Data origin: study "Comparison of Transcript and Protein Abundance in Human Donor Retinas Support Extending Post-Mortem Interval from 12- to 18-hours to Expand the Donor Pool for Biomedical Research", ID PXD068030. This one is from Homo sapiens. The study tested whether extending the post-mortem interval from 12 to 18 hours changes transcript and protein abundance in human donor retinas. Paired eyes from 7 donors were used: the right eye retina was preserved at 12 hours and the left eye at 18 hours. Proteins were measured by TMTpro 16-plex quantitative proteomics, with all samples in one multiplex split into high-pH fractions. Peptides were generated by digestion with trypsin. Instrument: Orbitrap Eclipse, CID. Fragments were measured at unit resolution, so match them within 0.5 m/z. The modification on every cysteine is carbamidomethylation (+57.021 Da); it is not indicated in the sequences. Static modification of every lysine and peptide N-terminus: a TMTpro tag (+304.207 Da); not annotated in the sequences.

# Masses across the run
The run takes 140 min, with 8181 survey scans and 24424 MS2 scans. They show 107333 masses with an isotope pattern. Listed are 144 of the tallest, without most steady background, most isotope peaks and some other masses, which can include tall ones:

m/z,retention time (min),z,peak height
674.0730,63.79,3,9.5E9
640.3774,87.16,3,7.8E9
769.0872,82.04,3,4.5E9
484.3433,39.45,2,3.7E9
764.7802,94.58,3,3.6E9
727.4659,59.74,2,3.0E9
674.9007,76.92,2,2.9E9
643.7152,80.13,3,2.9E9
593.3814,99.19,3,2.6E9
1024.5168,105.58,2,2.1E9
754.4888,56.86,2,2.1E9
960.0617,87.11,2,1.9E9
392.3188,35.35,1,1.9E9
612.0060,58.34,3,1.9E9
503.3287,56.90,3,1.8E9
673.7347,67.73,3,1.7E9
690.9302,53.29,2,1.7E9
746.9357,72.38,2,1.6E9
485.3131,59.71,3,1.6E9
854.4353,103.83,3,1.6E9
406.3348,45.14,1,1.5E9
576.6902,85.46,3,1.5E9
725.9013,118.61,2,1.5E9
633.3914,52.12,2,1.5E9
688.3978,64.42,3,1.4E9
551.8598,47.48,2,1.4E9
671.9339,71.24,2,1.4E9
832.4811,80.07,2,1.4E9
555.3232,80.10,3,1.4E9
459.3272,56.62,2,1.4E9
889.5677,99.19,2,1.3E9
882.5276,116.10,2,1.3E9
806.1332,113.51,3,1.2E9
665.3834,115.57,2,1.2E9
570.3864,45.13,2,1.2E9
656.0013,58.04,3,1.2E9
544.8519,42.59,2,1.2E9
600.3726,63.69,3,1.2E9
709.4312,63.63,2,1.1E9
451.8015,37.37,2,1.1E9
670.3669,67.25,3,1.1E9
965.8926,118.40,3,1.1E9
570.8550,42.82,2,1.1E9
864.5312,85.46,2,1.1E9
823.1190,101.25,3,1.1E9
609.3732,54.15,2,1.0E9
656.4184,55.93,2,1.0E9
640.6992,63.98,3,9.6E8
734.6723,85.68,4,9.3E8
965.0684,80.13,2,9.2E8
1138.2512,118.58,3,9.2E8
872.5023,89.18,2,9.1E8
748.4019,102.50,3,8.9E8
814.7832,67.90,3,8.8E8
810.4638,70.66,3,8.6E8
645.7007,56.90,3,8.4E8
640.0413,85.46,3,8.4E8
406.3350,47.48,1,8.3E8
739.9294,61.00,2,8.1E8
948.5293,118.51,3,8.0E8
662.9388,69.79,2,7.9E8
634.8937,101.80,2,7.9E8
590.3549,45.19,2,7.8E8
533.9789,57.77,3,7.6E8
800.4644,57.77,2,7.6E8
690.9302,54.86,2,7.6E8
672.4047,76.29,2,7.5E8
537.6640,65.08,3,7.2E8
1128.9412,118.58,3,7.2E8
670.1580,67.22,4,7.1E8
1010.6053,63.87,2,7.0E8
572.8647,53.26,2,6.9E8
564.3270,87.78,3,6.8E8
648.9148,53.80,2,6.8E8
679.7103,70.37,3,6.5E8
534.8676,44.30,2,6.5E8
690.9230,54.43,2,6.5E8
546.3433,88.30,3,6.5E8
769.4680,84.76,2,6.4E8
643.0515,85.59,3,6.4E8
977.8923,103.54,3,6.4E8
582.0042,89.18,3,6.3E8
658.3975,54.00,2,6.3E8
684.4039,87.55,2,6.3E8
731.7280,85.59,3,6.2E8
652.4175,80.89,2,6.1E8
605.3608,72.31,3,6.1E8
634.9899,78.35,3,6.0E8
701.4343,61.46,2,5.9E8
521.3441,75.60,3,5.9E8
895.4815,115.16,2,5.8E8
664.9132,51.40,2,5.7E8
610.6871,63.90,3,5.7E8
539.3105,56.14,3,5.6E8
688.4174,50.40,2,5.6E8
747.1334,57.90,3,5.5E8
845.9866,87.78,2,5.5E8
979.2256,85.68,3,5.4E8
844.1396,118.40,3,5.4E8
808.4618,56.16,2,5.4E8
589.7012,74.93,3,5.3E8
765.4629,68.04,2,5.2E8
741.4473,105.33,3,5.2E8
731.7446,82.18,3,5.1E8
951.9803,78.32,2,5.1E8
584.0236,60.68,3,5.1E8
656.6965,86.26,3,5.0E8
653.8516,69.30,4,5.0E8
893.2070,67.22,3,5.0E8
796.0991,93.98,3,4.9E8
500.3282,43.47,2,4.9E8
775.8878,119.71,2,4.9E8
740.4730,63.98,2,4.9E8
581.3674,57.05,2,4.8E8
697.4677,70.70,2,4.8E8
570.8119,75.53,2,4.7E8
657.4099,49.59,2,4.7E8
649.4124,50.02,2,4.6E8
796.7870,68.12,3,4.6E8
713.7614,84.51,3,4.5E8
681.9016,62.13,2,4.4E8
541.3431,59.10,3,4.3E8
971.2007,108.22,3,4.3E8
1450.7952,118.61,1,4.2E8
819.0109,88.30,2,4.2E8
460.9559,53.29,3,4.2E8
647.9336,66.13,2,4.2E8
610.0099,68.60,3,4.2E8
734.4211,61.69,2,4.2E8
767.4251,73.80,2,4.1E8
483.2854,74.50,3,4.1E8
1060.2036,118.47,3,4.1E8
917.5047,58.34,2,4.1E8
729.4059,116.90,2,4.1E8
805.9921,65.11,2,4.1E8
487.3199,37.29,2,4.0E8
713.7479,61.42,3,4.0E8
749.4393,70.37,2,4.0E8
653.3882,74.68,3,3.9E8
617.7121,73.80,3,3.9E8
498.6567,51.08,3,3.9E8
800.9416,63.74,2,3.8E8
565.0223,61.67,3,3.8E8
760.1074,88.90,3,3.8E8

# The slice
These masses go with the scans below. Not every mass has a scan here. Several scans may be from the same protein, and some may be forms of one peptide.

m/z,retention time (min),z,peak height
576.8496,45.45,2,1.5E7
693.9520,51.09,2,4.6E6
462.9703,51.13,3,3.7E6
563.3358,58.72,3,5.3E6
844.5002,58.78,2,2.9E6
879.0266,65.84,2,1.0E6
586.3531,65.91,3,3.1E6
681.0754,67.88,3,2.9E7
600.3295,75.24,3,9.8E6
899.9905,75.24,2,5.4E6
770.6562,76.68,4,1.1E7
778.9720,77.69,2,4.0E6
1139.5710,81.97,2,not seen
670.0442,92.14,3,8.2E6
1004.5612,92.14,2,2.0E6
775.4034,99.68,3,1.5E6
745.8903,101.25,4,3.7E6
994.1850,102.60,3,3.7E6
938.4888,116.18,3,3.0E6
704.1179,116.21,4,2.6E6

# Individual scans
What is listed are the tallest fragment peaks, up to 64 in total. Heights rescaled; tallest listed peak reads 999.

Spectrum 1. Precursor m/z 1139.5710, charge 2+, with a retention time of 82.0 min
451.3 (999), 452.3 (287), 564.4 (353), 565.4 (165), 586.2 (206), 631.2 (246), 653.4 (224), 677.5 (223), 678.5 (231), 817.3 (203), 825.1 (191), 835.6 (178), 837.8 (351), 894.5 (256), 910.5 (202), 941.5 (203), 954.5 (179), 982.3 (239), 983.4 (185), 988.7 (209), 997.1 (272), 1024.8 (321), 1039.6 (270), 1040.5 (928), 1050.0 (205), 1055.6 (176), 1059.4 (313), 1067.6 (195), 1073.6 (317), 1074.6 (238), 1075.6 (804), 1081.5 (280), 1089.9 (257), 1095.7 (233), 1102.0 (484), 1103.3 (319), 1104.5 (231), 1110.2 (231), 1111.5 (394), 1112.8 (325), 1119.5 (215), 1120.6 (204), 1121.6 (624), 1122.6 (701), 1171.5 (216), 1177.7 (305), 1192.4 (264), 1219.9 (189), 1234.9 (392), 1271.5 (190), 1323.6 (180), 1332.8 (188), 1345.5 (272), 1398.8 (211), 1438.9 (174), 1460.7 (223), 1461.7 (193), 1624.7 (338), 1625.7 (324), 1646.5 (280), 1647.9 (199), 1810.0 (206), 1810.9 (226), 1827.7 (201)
Ion assignments: y1 +K (451.3) | y3 +MA (653.4) | y5 +WD (954.5) | y6 +T (1055.6) | y10 (1460.7) | y11 +W (1646.5) | y12 +Y (1810.0) | b2 +YY (631.2) | b3 +W (817.3) | b6 +GGQ (1059.4) | b8 +YT (1323.6) | b10 +WD (1624.7) | y1 iso1 (452.3) | y10 iso1 (1461.7) | b10 iso1 (1625.7) | y12 iso1 (1810.9)
Call: YYWGGQYTWDMAK isolated at M+1
ID confidence: 0.85
Source protein: Fibrinogen beta chain (FGB, P02675)

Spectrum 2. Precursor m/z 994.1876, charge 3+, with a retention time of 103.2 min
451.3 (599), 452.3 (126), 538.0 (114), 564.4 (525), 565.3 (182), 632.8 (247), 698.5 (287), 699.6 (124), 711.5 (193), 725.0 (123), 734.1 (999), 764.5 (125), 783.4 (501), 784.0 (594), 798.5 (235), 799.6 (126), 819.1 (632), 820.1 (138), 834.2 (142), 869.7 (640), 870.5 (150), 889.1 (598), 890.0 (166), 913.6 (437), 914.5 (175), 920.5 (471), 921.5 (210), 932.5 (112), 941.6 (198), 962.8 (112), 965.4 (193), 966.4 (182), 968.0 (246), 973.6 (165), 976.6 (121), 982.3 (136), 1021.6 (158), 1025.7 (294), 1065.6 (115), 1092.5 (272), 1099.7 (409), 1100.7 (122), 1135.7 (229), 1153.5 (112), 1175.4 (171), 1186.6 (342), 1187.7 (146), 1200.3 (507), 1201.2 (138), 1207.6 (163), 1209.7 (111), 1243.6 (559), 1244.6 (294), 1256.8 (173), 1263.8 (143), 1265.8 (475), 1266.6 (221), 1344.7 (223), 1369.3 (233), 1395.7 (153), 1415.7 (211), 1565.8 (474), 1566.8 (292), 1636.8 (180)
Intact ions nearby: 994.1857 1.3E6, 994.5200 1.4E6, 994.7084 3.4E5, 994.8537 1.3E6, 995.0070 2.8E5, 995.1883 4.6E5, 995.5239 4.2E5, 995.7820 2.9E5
Ion assignments: y1 +K (451.3) | y2 +L (564.4) | y3 +F (711.5) | y4 +S (798.5) | y5 +D (913.6) | y6 +W (1099.7) | y7 +S (1186.6) | y8 +G (1243.6) | y9 +T (1344.7) | y10 +A (1415.7) | b4 (764.5) | b6 +GV (920.5) | b7 +T (1021.6) | b9 +AD (1207.6) | b11 +GM (1395.7) | b11++ (698.5) | b12++ +A (734.1) | b13 +V (1565.8) | b13++ (783.4) | b14 +A (1636.8) | b14++ (819.1) | b15++ +T (869.7) | b17++ +GS (941.6) | b20++ +WDS (1135.7) | b22++ +FL (1265.8) | b12-H2O++ (725.0) | b16-H2O++ (889.1) | b17-H2O++ (932.5) | b18-H2O++ (1025.7) | b21-H2O++ (1200.3) | b22-H2O++ (1256.8) | b8 or b19++ (1092.5) | y1 iso1 (452.3) | y2 iso1 (565.3) | y4 iso1 (799.6) | y5 iso1 (914.5) | b6 iso1 (921.5) | y6 iso1 (1100.7) | y7 iso1 (1187.7) | y8 iso1 (1244.6) | b13 iso1 (1566.8)
Call: VSCLGVTADGMAVATGSWDSFLK
ID confidence: 0.99
Source protein: Guanine nucleotide-binding protein G(I)/G(S)/G(T) subunit beta-3 (GNB3, P16520)

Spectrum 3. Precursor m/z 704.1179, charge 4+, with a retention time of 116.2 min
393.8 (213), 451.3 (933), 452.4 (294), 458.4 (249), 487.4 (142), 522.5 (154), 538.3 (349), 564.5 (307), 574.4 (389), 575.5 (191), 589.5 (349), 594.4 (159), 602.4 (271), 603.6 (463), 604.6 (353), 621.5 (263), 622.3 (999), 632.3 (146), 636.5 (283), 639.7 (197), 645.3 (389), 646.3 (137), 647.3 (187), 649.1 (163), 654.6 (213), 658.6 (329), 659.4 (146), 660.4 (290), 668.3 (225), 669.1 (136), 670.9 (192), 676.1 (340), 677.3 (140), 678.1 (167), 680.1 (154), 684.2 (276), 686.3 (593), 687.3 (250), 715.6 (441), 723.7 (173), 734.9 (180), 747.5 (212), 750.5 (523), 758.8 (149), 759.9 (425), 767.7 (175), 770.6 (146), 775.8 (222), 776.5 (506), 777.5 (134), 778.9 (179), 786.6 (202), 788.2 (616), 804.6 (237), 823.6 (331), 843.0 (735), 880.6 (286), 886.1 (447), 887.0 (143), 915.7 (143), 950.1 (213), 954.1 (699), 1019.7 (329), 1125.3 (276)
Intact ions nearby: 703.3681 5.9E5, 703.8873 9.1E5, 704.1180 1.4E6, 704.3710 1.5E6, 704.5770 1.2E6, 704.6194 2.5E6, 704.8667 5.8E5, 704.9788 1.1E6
Ion assignments: y4 (487.4) | y5 +S (574.4) | y6 +A (645.3) | y7 +M (776.5) | y11++ (632.3) | y12++ +S (676.1) | y14++ +EQ (804.6) | y15++ +Y (886.1) | y16++ +Q (950.1) | b3 +LAI (602.4) | b4 +L (715.6) | b5 +A (786.6) | b6 +E (915.7) | b14++ (954.1) | b15++ +M (1019.7) | b12-H2O++ (823.6) | y5 iso1 (575.5) | y6 iso1 (646.3) | y7 iso1 (777.5)
Call: LAILAEQYEQSINEMMASQALR
ID confidence: 0.99
Source protein: Serine/threonine-protein kinase TAO3 (TAOK3, Q9H2K8)

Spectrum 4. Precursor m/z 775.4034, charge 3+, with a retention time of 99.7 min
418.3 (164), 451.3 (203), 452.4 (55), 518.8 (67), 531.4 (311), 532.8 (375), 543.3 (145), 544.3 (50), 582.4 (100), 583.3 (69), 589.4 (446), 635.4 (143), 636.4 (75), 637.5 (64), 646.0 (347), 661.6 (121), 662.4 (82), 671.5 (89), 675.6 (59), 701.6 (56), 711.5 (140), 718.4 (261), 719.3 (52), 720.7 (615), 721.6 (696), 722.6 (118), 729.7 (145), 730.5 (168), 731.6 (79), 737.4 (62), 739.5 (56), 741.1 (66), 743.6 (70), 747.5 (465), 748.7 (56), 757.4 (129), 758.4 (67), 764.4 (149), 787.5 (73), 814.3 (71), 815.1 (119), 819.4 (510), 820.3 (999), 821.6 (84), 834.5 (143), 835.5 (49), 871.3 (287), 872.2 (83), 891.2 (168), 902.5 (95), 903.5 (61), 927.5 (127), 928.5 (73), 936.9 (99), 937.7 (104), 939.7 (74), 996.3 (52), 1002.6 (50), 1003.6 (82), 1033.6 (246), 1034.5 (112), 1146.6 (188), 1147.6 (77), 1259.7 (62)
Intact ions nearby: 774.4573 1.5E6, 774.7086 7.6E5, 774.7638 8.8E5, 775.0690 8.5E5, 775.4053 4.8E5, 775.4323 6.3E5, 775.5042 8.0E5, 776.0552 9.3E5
Ion assignments: y5 (543.3) | y7 +MI (787.5) | y8 +D (902.5) | y9 +M (1033.6) | y10 +I (1146.6) | y11 +L (1259.7) | b4 (764.4) | b5 +Y (927.5) | b6++ +H (532.8) | b7++ +L (589.4) | b8++ +I (646.0) | b9++ +M (711.5) | b11++ +DM (834.5) | b12++ +I (891.2) | b13++ +P (939.7) | y5 iso1 (544.3) | y8 iso1 (903.5) | b5 iso1 (928.5) | y9 iso1 (1034.5) | y10 iso1 (1147.6)
Call: NMVDYHLIMDMIPAISR isolated at M+1
ID confidence: 0.99
Source protein: RNA cytidine acetyltransferase (NAT10, Q9H0A0)

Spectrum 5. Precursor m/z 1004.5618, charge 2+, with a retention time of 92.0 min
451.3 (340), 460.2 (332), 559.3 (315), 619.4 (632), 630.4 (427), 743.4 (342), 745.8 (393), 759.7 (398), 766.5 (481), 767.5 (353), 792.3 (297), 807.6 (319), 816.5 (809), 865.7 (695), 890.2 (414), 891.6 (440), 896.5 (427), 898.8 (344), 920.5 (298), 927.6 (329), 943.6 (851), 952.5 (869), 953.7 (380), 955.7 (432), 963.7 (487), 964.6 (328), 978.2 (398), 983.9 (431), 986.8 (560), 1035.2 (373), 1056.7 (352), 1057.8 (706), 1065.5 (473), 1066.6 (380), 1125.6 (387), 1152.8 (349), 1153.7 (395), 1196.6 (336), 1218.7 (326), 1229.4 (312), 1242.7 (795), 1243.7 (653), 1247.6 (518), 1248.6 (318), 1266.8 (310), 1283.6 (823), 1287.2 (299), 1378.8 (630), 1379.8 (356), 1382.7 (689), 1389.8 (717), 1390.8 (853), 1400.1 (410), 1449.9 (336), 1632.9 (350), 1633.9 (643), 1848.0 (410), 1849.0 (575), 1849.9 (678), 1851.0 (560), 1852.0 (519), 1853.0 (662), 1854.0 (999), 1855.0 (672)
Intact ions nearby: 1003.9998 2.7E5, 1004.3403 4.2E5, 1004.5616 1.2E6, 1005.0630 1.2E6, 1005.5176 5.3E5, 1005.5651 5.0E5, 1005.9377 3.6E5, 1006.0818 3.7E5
Ion assignments: y5 (460.2) | y6 +V (559.3) | y7 +A (630.4) | y8 +L (743.4) | y10 +SL (943.6) | y11 +I (1056.7) | y13 +GE (1242.7) | y14 +F (1389.8) | y17 +GSV (1632.9) | b4 (619.4) | b5 +F (766.5) | b7 +GE (952.5) | b8 +I (1065.5) | b9 +S (1152.8) | b11 +LL (1378.8) | b12 +A (1449.9) | b7 iso1 (953.7) | b8 iso1 (1066.6) | y13 iso1 (1243.7) | b11 iso1 (1379.8)
Call: AGSVFGEISLLAVGGGNR
ID confidence: 0.99
Source protein: Cyclic nucleotide-gated channel beta-1 (CNGB1, Q14028)

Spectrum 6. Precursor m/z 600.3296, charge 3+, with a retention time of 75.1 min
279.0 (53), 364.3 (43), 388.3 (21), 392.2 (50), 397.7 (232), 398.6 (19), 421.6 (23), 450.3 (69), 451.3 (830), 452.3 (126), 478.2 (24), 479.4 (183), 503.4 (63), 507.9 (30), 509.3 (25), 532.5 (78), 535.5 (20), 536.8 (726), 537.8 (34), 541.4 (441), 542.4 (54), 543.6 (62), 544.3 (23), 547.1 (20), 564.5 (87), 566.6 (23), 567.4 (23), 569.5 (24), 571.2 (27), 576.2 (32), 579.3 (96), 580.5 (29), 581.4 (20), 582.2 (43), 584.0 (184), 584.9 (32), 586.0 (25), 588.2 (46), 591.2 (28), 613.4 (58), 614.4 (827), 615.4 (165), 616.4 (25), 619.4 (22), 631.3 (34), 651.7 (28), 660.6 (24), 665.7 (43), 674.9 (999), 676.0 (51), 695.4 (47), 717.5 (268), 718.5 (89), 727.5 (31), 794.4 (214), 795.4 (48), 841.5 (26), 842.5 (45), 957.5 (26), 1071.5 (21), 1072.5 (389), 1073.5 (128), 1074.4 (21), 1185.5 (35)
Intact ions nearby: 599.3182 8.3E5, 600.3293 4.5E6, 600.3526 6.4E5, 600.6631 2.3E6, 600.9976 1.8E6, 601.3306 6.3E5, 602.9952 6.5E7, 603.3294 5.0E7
Ion assignments: y1 +K (451.3) | y2 +Y (614.4) | y3 +L (727.5) | y4 +D (842.5) | y5++ +Y (503.4) | b2 +VC (564.5) | b3 +M (695.4) | b4 +V (794.4) | b4++ (397.7) | b5 +Y (957.5) | b5++ (479.4) | b6 +D (1072.5) | b6++ (536.8) | b7 +L (1185.5) | b8++ +Y (674.9) | y1 iso1 (452.3) | y2 iso1 (615.4) | b4 iso1 (795.4) | b6 iso1 (1073.5)
Call: VCMVYDLYK
ID confidence: 0.99
Source protein: Bifunctional purine biosynthesis protein ATIC (ATIC, P31939)

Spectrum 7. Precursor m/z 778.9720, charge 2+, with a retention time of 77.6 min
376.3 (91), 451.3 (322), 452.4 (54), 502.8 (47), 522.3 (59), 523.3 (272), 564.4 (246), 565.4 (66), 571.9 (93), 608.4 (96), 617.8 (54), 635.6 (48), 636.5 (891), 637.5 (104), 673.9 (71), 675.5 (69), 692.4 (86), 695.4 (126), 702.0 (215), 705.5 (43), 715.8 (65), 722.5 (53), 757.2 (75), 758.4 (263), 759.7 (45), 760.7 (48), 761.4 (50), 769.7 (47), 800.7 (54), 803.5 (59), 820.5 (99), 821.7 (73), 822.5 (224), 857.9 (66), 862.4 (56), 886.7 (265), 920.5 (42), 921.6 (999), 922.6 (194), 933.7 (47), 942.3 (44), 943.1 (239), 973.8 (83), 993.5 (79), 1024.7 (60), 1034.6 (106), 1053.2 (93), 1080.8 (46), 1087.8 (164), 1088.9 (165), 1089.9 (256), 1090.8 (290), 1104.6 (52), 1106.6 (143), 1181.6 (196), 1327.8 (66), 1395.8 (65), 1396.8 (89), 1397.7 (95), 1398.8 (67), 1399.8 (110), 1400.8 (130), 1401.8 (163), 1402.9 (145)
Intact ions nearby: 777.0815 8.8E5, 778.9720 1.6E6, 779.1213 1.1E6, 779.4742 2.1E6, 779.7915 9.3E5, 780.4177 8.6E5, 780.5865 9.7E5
Ion assignments: y1 +K (451.3) | y2 +L (564.4) | y3 +M (695.4) | y5 +PE (921.6) | y6 +I (1034.6) | y7 +F (1181.6) | b1 +A (376.3) | b2 +F (523.3) | b3 +I (636.5) | b5 +PE (862.4) | b6 +M (993.5) | b7 +L (1106.6) | a3 (608.4) | a4 (705.5) | y1 iso1 (452.4) | y2 iso1 (565.4) | b3 iso1 (637.5) | y5 iso1 (922.6)
Call: AFIPEMLK
ID confidence: 0.99
Source protein: Nuclear respiratory factor 1 (NRF1, Q16656)

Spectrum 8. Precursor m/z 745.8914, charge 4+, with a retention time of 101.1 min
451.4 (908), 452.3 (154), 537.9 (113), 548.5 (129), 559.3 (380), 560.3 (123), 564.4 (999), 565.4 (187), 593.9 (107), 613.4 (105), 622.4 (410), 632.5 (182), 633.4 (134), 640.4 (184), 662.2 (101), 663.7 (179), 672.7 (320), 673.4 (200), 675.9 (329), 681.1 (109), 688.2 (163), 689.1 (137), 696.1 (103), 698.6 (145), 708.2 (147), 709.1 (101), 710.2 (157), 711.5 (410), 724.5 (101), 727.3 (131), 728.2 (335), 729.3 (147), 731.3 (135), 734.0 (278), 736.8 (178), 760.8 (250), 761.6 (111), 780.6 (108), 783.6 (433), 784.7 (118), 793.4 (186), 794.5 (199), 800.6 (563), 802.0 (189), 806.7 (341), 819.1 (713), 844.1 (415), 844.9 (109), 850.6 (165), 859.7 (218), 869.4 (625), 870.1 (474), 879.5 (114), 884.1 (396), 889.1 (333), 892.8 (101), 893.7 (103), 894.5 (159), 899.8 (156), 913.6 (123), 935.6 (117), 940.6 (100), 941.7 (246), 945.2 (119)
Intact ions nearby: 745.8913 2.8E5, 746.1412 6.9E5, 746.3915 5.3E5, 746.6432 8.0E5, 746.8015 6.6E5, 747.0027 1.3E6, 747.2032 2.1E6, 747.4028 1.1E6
Same neutral mass as scan 2, at another charge, but 2 min earlier. The peaks in common include that scan's b13++, b14++, b15++, b17++, y1, y2, y3 and y5.
Ion assignments: y1 +K (451.4) | y2 +L (564.4) | y3 +F (711.5) | y5 +DS (913.6) | y15++ (945.2) | b11++ (698.6) | b12++ +A (734.0) | b13++ +V (783.6) | b14++ +A (819.1) | b15++ +T (869.4) | b17++ +GS (941.7) | b16-H2O++ (889.1) | y12++ or a5 (793.4) | y1 iso1 (452.3) | y2 iso1 (565.4)
Call: VSCLGVTADGMAVATGSWDSFLK
ID confidence: 0.90
Source protein: Guanine nucleotide-binding protein G(I)/G(S)/G(T) subunit beta-3 (GNB3, P16520)

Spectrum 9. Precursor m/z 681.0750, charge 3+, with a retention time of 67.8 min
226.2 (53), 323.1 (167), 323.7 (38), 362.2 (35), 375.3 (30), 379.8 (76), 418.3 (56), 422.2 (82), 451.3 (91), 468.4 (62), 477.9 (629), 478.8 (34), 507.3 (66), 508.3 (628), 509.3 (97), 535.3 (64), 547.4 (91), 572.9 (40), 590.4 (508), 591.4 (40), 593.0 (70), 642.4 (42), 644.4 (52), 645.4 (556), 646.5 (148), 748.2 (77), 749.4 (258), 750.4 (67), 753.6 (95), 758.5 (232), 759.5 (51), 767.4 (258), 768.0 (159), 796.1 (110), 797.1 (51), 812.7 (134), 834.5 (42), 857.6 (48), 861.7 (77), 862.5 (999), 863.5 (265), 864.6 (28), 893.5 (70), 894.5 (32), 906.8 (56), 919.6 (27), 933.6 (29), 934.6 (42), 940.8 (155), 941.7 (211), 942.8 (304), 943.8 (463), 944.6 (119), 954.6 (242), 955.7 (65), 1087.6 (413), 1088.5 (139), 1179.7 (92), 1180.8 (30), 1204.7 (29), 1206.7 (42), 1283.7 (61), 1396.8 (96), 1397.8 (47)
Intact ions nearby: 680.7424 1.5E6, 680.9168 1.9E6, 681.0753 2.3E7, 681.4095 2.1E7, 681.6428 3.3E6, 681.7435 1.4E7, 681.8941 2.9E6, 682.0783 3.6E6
Ion assignments: y1 +K (451.3) | y1++ (226.2) | y2 +G (508.3) | y3 +H (645.4) | y3++ (323.1) | y4 +L (758.5) | y4++ (379.8) | y5 +V (857.6) | y6 +P (954.6) | y6++ (477.9) | y8 +PQ (1179.7) | y8++ (590.4) | y11++ +MAL (748.2) | y12++ +E (812.7) | b1 +L (418.3) | b2 +E (547.4) | b4 +MA (749.4) | b5 +L (862.5) | b7 +PQ (1087.6) | b8++ +P (593.0) | b9 +V (1283.7) | b9++ (642.4) | b10 +L (1396.8) | b11++ +H (767.4) | b12++ +G (796.1) | b7-H2O++ (535.3) | a5 (834.5) | y2 iso1 (509.3) | y3 iso1 (646.5) | b4 iso1 (750.4) | y4 iso1 (759.5) | b5 iso1 (863.5) | y6 iso1 (955.7) | b7 iso1 (1088.5) | y8 iso1 (1180.8) | b10 iso1 (1397.8)
Call: LEMALPQPVLHGK
ID confidence: 0.99
Source protein: Cyclic nucleotide-gated channel beta-1 (CNGB1, Q14028)

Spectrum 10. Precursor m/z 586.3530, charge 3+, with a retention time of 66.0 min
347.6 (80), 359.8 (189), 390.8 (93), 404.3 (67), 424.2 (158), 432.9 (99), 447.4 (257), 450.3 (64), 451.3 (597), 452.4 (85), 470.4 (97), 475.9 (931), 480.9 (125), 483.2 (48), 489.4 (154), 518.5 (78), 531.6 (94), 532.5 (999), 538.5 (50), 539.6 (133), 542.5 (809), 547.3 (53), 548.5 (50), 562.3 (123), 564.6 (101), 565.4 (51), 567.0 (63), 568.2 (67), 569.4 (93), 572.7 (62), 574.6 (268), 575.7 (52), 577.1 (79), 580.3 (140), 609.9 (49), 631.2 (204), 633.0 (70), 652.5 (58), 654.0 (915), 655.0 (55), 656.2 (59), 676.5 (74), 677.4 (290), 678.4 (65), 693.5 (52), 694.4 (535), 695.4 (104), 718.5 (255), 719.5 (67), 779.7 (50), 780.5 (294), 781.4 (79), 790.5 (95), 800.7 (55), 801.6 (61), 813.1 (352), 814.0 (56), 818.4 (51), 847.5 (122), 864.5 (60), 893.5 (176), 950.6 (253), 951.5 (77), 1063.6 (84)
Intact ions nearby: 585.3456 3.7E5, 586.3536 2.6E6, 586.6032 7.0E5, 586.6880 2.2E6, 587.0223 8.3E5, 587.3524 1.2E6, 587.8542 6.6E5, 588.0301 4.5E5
Ion assignments: y1 +K (451.3) | y3 +NE (694.4) | y4++ +I (404.3) | y5 +G (864.5) | y5++ (432.9) | y6++ +L (489.4) | y8++ +LQ (609.9) | b3 +AYL (652.5) | b4 +Q (780.5) | b4++ (390.8) | b5 +L (893.5) | b5++ (447.4) | b6 +G (950.6) | b6++ (475.9) | b7 +I (1063.6) | b7++ (532.5) | b9++ +NE (654.0) | y2-H2O (562.3) | y3-H2O (676.5) | y3-NH3 (677.4) | y4-NH3 (790.5) | y5-NH3 (847.5) | y1 iso1 (452.4) | y3-NH3 iso1 (678.4) | y3 iso1 (695.4) | b4 iso1 (781.4) | b6 iso1 (951.5)
Call: AYLQLGINEK
ID confidence: 0.99
Source protein: Phosphorylase b kinase regulatory subunit beta (PHKB, Q93100)

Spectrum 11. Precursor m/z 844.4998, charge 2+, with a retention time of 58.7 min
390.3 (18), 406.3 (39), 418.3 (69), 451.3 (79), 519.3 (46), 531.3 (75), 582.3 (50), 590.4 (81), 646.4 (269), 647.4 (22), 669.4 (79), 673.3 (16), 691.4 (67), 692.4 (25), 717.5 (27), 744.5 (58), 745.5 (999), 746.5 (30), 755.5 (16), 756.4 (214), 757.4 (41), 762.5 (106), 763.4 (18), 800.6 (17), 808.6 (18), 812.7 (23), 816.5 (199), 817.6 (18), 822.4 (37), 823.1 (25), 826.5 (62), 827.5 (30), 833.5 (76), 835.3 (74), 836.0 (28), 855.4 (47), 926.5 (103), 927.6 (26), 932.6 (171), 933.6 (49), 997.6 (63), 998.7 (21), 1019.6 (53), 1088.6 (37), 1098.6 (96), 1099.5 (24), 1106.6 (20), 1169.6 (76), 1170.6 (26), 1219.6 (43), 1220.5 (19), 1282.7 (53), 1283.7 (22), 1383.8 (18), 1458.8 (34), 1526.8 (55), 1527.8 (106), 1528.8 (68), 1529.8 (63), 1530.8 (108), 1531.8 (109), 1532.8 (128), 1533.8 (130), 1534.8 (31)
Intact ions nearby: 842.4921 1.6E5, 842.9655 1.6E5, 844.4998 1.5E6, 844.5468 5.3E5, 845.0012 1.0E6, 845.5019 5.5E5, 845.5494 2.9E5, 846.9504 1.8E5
Ion assignments: y1 +K (451.3) | y2 +M (582.3) | y3 +S (669.4) | y4 +S (756.4) | y5 +V (855.4) | y6 +A (926.5) | y7 +A (997.6) | y8 +T (1098.6) | y9 +A (1169.6) | y10 +L (1282.7) | b1 +T (406.3) | b2 +L (519.3) | b3 +A (590.4) | b4 +T (691.4) | b5 +A (762.5) | b6 +A (833.5) | b7 +V (932.6) | b8 +S (1019.6) | b9 +S (1106.6) | b4-H2O (673.3) | b5-H2O (744.5) | b5-NH3 (745.5) | b6-NH3 (816.5) | b9-H2O (1088.6) | b10-H2O (1219.6) | b4 iso1 (692.4) | b5-NH3 iso1 (746.5) | y4 iso1 (757.4) | b5 iso1 (763.4) | b6-NH3 iso1 (817.6) | y6 iso1 (927.6) | b7 iso1 (933.6) | y7 iso1 (998.7) | y8 iso1 (1099.5) | y9 iso1 (1170.6) | b10-H2O iso1 (1220.5) | y10 iso1 (1283.7)
Call: TLATAAVSSMK
ID confidence: 0.99
Source protein: Gamma-adducin (ADD3, Q9UEY8)

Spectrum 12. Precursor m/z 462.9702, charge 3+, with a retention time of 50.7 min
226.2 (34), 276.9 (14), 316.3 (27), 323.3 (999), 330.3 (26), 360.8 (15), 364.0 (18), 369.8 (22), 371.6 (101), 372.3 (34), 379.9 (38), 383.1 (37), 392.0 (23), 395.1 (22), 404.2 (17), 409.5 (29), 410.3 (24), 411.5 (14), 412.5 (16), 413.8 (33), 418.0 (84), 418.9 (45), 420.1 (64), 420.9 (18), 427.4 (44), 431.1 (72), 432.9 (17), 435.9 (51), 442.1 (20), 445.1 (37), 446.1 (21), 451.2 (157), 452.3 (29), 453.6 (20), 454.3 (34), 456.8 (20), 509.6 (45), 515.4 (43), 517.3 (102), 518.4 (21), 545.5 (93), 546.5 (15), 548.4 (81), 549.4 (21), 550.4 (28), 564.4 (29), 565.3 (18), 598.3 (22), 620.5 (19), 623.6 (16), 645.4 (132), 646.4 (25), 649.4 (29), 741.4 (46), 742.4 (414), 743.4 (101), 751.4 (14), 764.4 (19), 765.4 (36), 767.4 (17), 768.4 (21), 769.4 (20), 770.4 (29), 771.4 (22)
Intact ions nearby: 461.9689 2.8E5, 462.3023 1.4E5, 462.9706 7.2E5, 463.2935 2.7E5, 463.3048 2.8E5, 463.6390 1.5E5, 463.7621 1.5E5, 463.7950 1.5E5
Ion assignments: y1 +K (451.2) | y2 +P (548.4) | y3 +P (645.4) | y3++ (323.3) | y5++ +PQ (435.9) | b2 +VL (517.3) | b4 +PQ (742.4) | b4++ (371.6) | y1 iso1 (452.3) | b2 iso1 (518.4) | y2 iso1 (549.4) | y3 iso1 (646.4) | b4 iso1 (743.4)
Call: VLPQPPK
ID confidence: 0.95
Source protein: Cyclic nucleotide-gated channel beta-1 (CNGB1, Q14028)

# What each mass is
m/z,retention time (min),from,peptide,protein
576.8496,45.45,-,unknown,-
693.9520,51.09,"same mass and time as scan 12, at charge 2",VLPQPPK,CNGB1
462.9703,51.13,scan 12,VLPQPPK,CNGB1
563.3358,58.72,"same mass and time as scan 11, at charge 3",TLATAAVSSMK,ADD3
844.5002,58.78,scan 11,TLATAAVSSMK,ADD3
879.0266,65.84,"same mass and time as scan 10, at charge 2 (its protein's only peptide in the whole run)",AYLQLGINEK,PHKB (rests on one peptide)
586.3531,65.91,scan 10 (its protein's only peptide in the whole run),AYLQLGINEK,PHKB (rests on one peptide)
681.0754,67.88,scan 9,LEMALPQPVLHGK,CNGB1
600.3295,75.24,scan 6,VCMVYDLYK,ATIC
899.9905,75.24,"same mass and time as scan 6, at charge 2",VCMVYDLYK,ATIC
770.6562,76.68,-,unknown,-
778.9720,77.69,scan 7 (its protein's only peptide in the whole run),AFIPEMLK,NRF1 (rests on one peptide)
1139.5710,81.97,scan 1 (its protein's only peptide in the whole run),YYWGGQYTWDMAK isolated at M+1,FGB (rests on one peptide)
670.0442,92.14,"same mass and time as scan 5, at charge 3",AGSVFGEISLLAVGGGNR,CNGB1
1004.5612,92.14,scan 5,AGSVFGEISLLAVGGGNR,CNGB1
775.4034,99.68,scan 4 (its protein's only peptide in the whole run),NMVDYHLIMDMIPAISR isolated at M+1,NAT10 (rests on one peptide)
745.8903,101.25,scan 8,VSCLGVTADGMAVATGSWDSFLK,GNB3
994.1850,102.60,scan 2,VSCLGVTADGMAVATGSWDSFLK,GNB3
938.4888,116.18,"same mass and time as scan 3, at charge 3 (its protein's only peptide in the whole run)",LAILAEQYEQSINEMMASQALR,TAOK3 (rests on one peptide)
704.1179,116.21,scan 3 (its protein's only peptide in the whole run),LAILAEQYEQSINEMMASQALR,TAOK3 (rests on one peptide)

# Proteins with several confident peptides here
- Scans 5, 9 and 12: 3 peptides of Cyclic nucleotide-gated channel beta-1 (CNGB1, Q14028). These scans cover residues 169-175, 263-275 and 1024-1041 of its 1251 residues.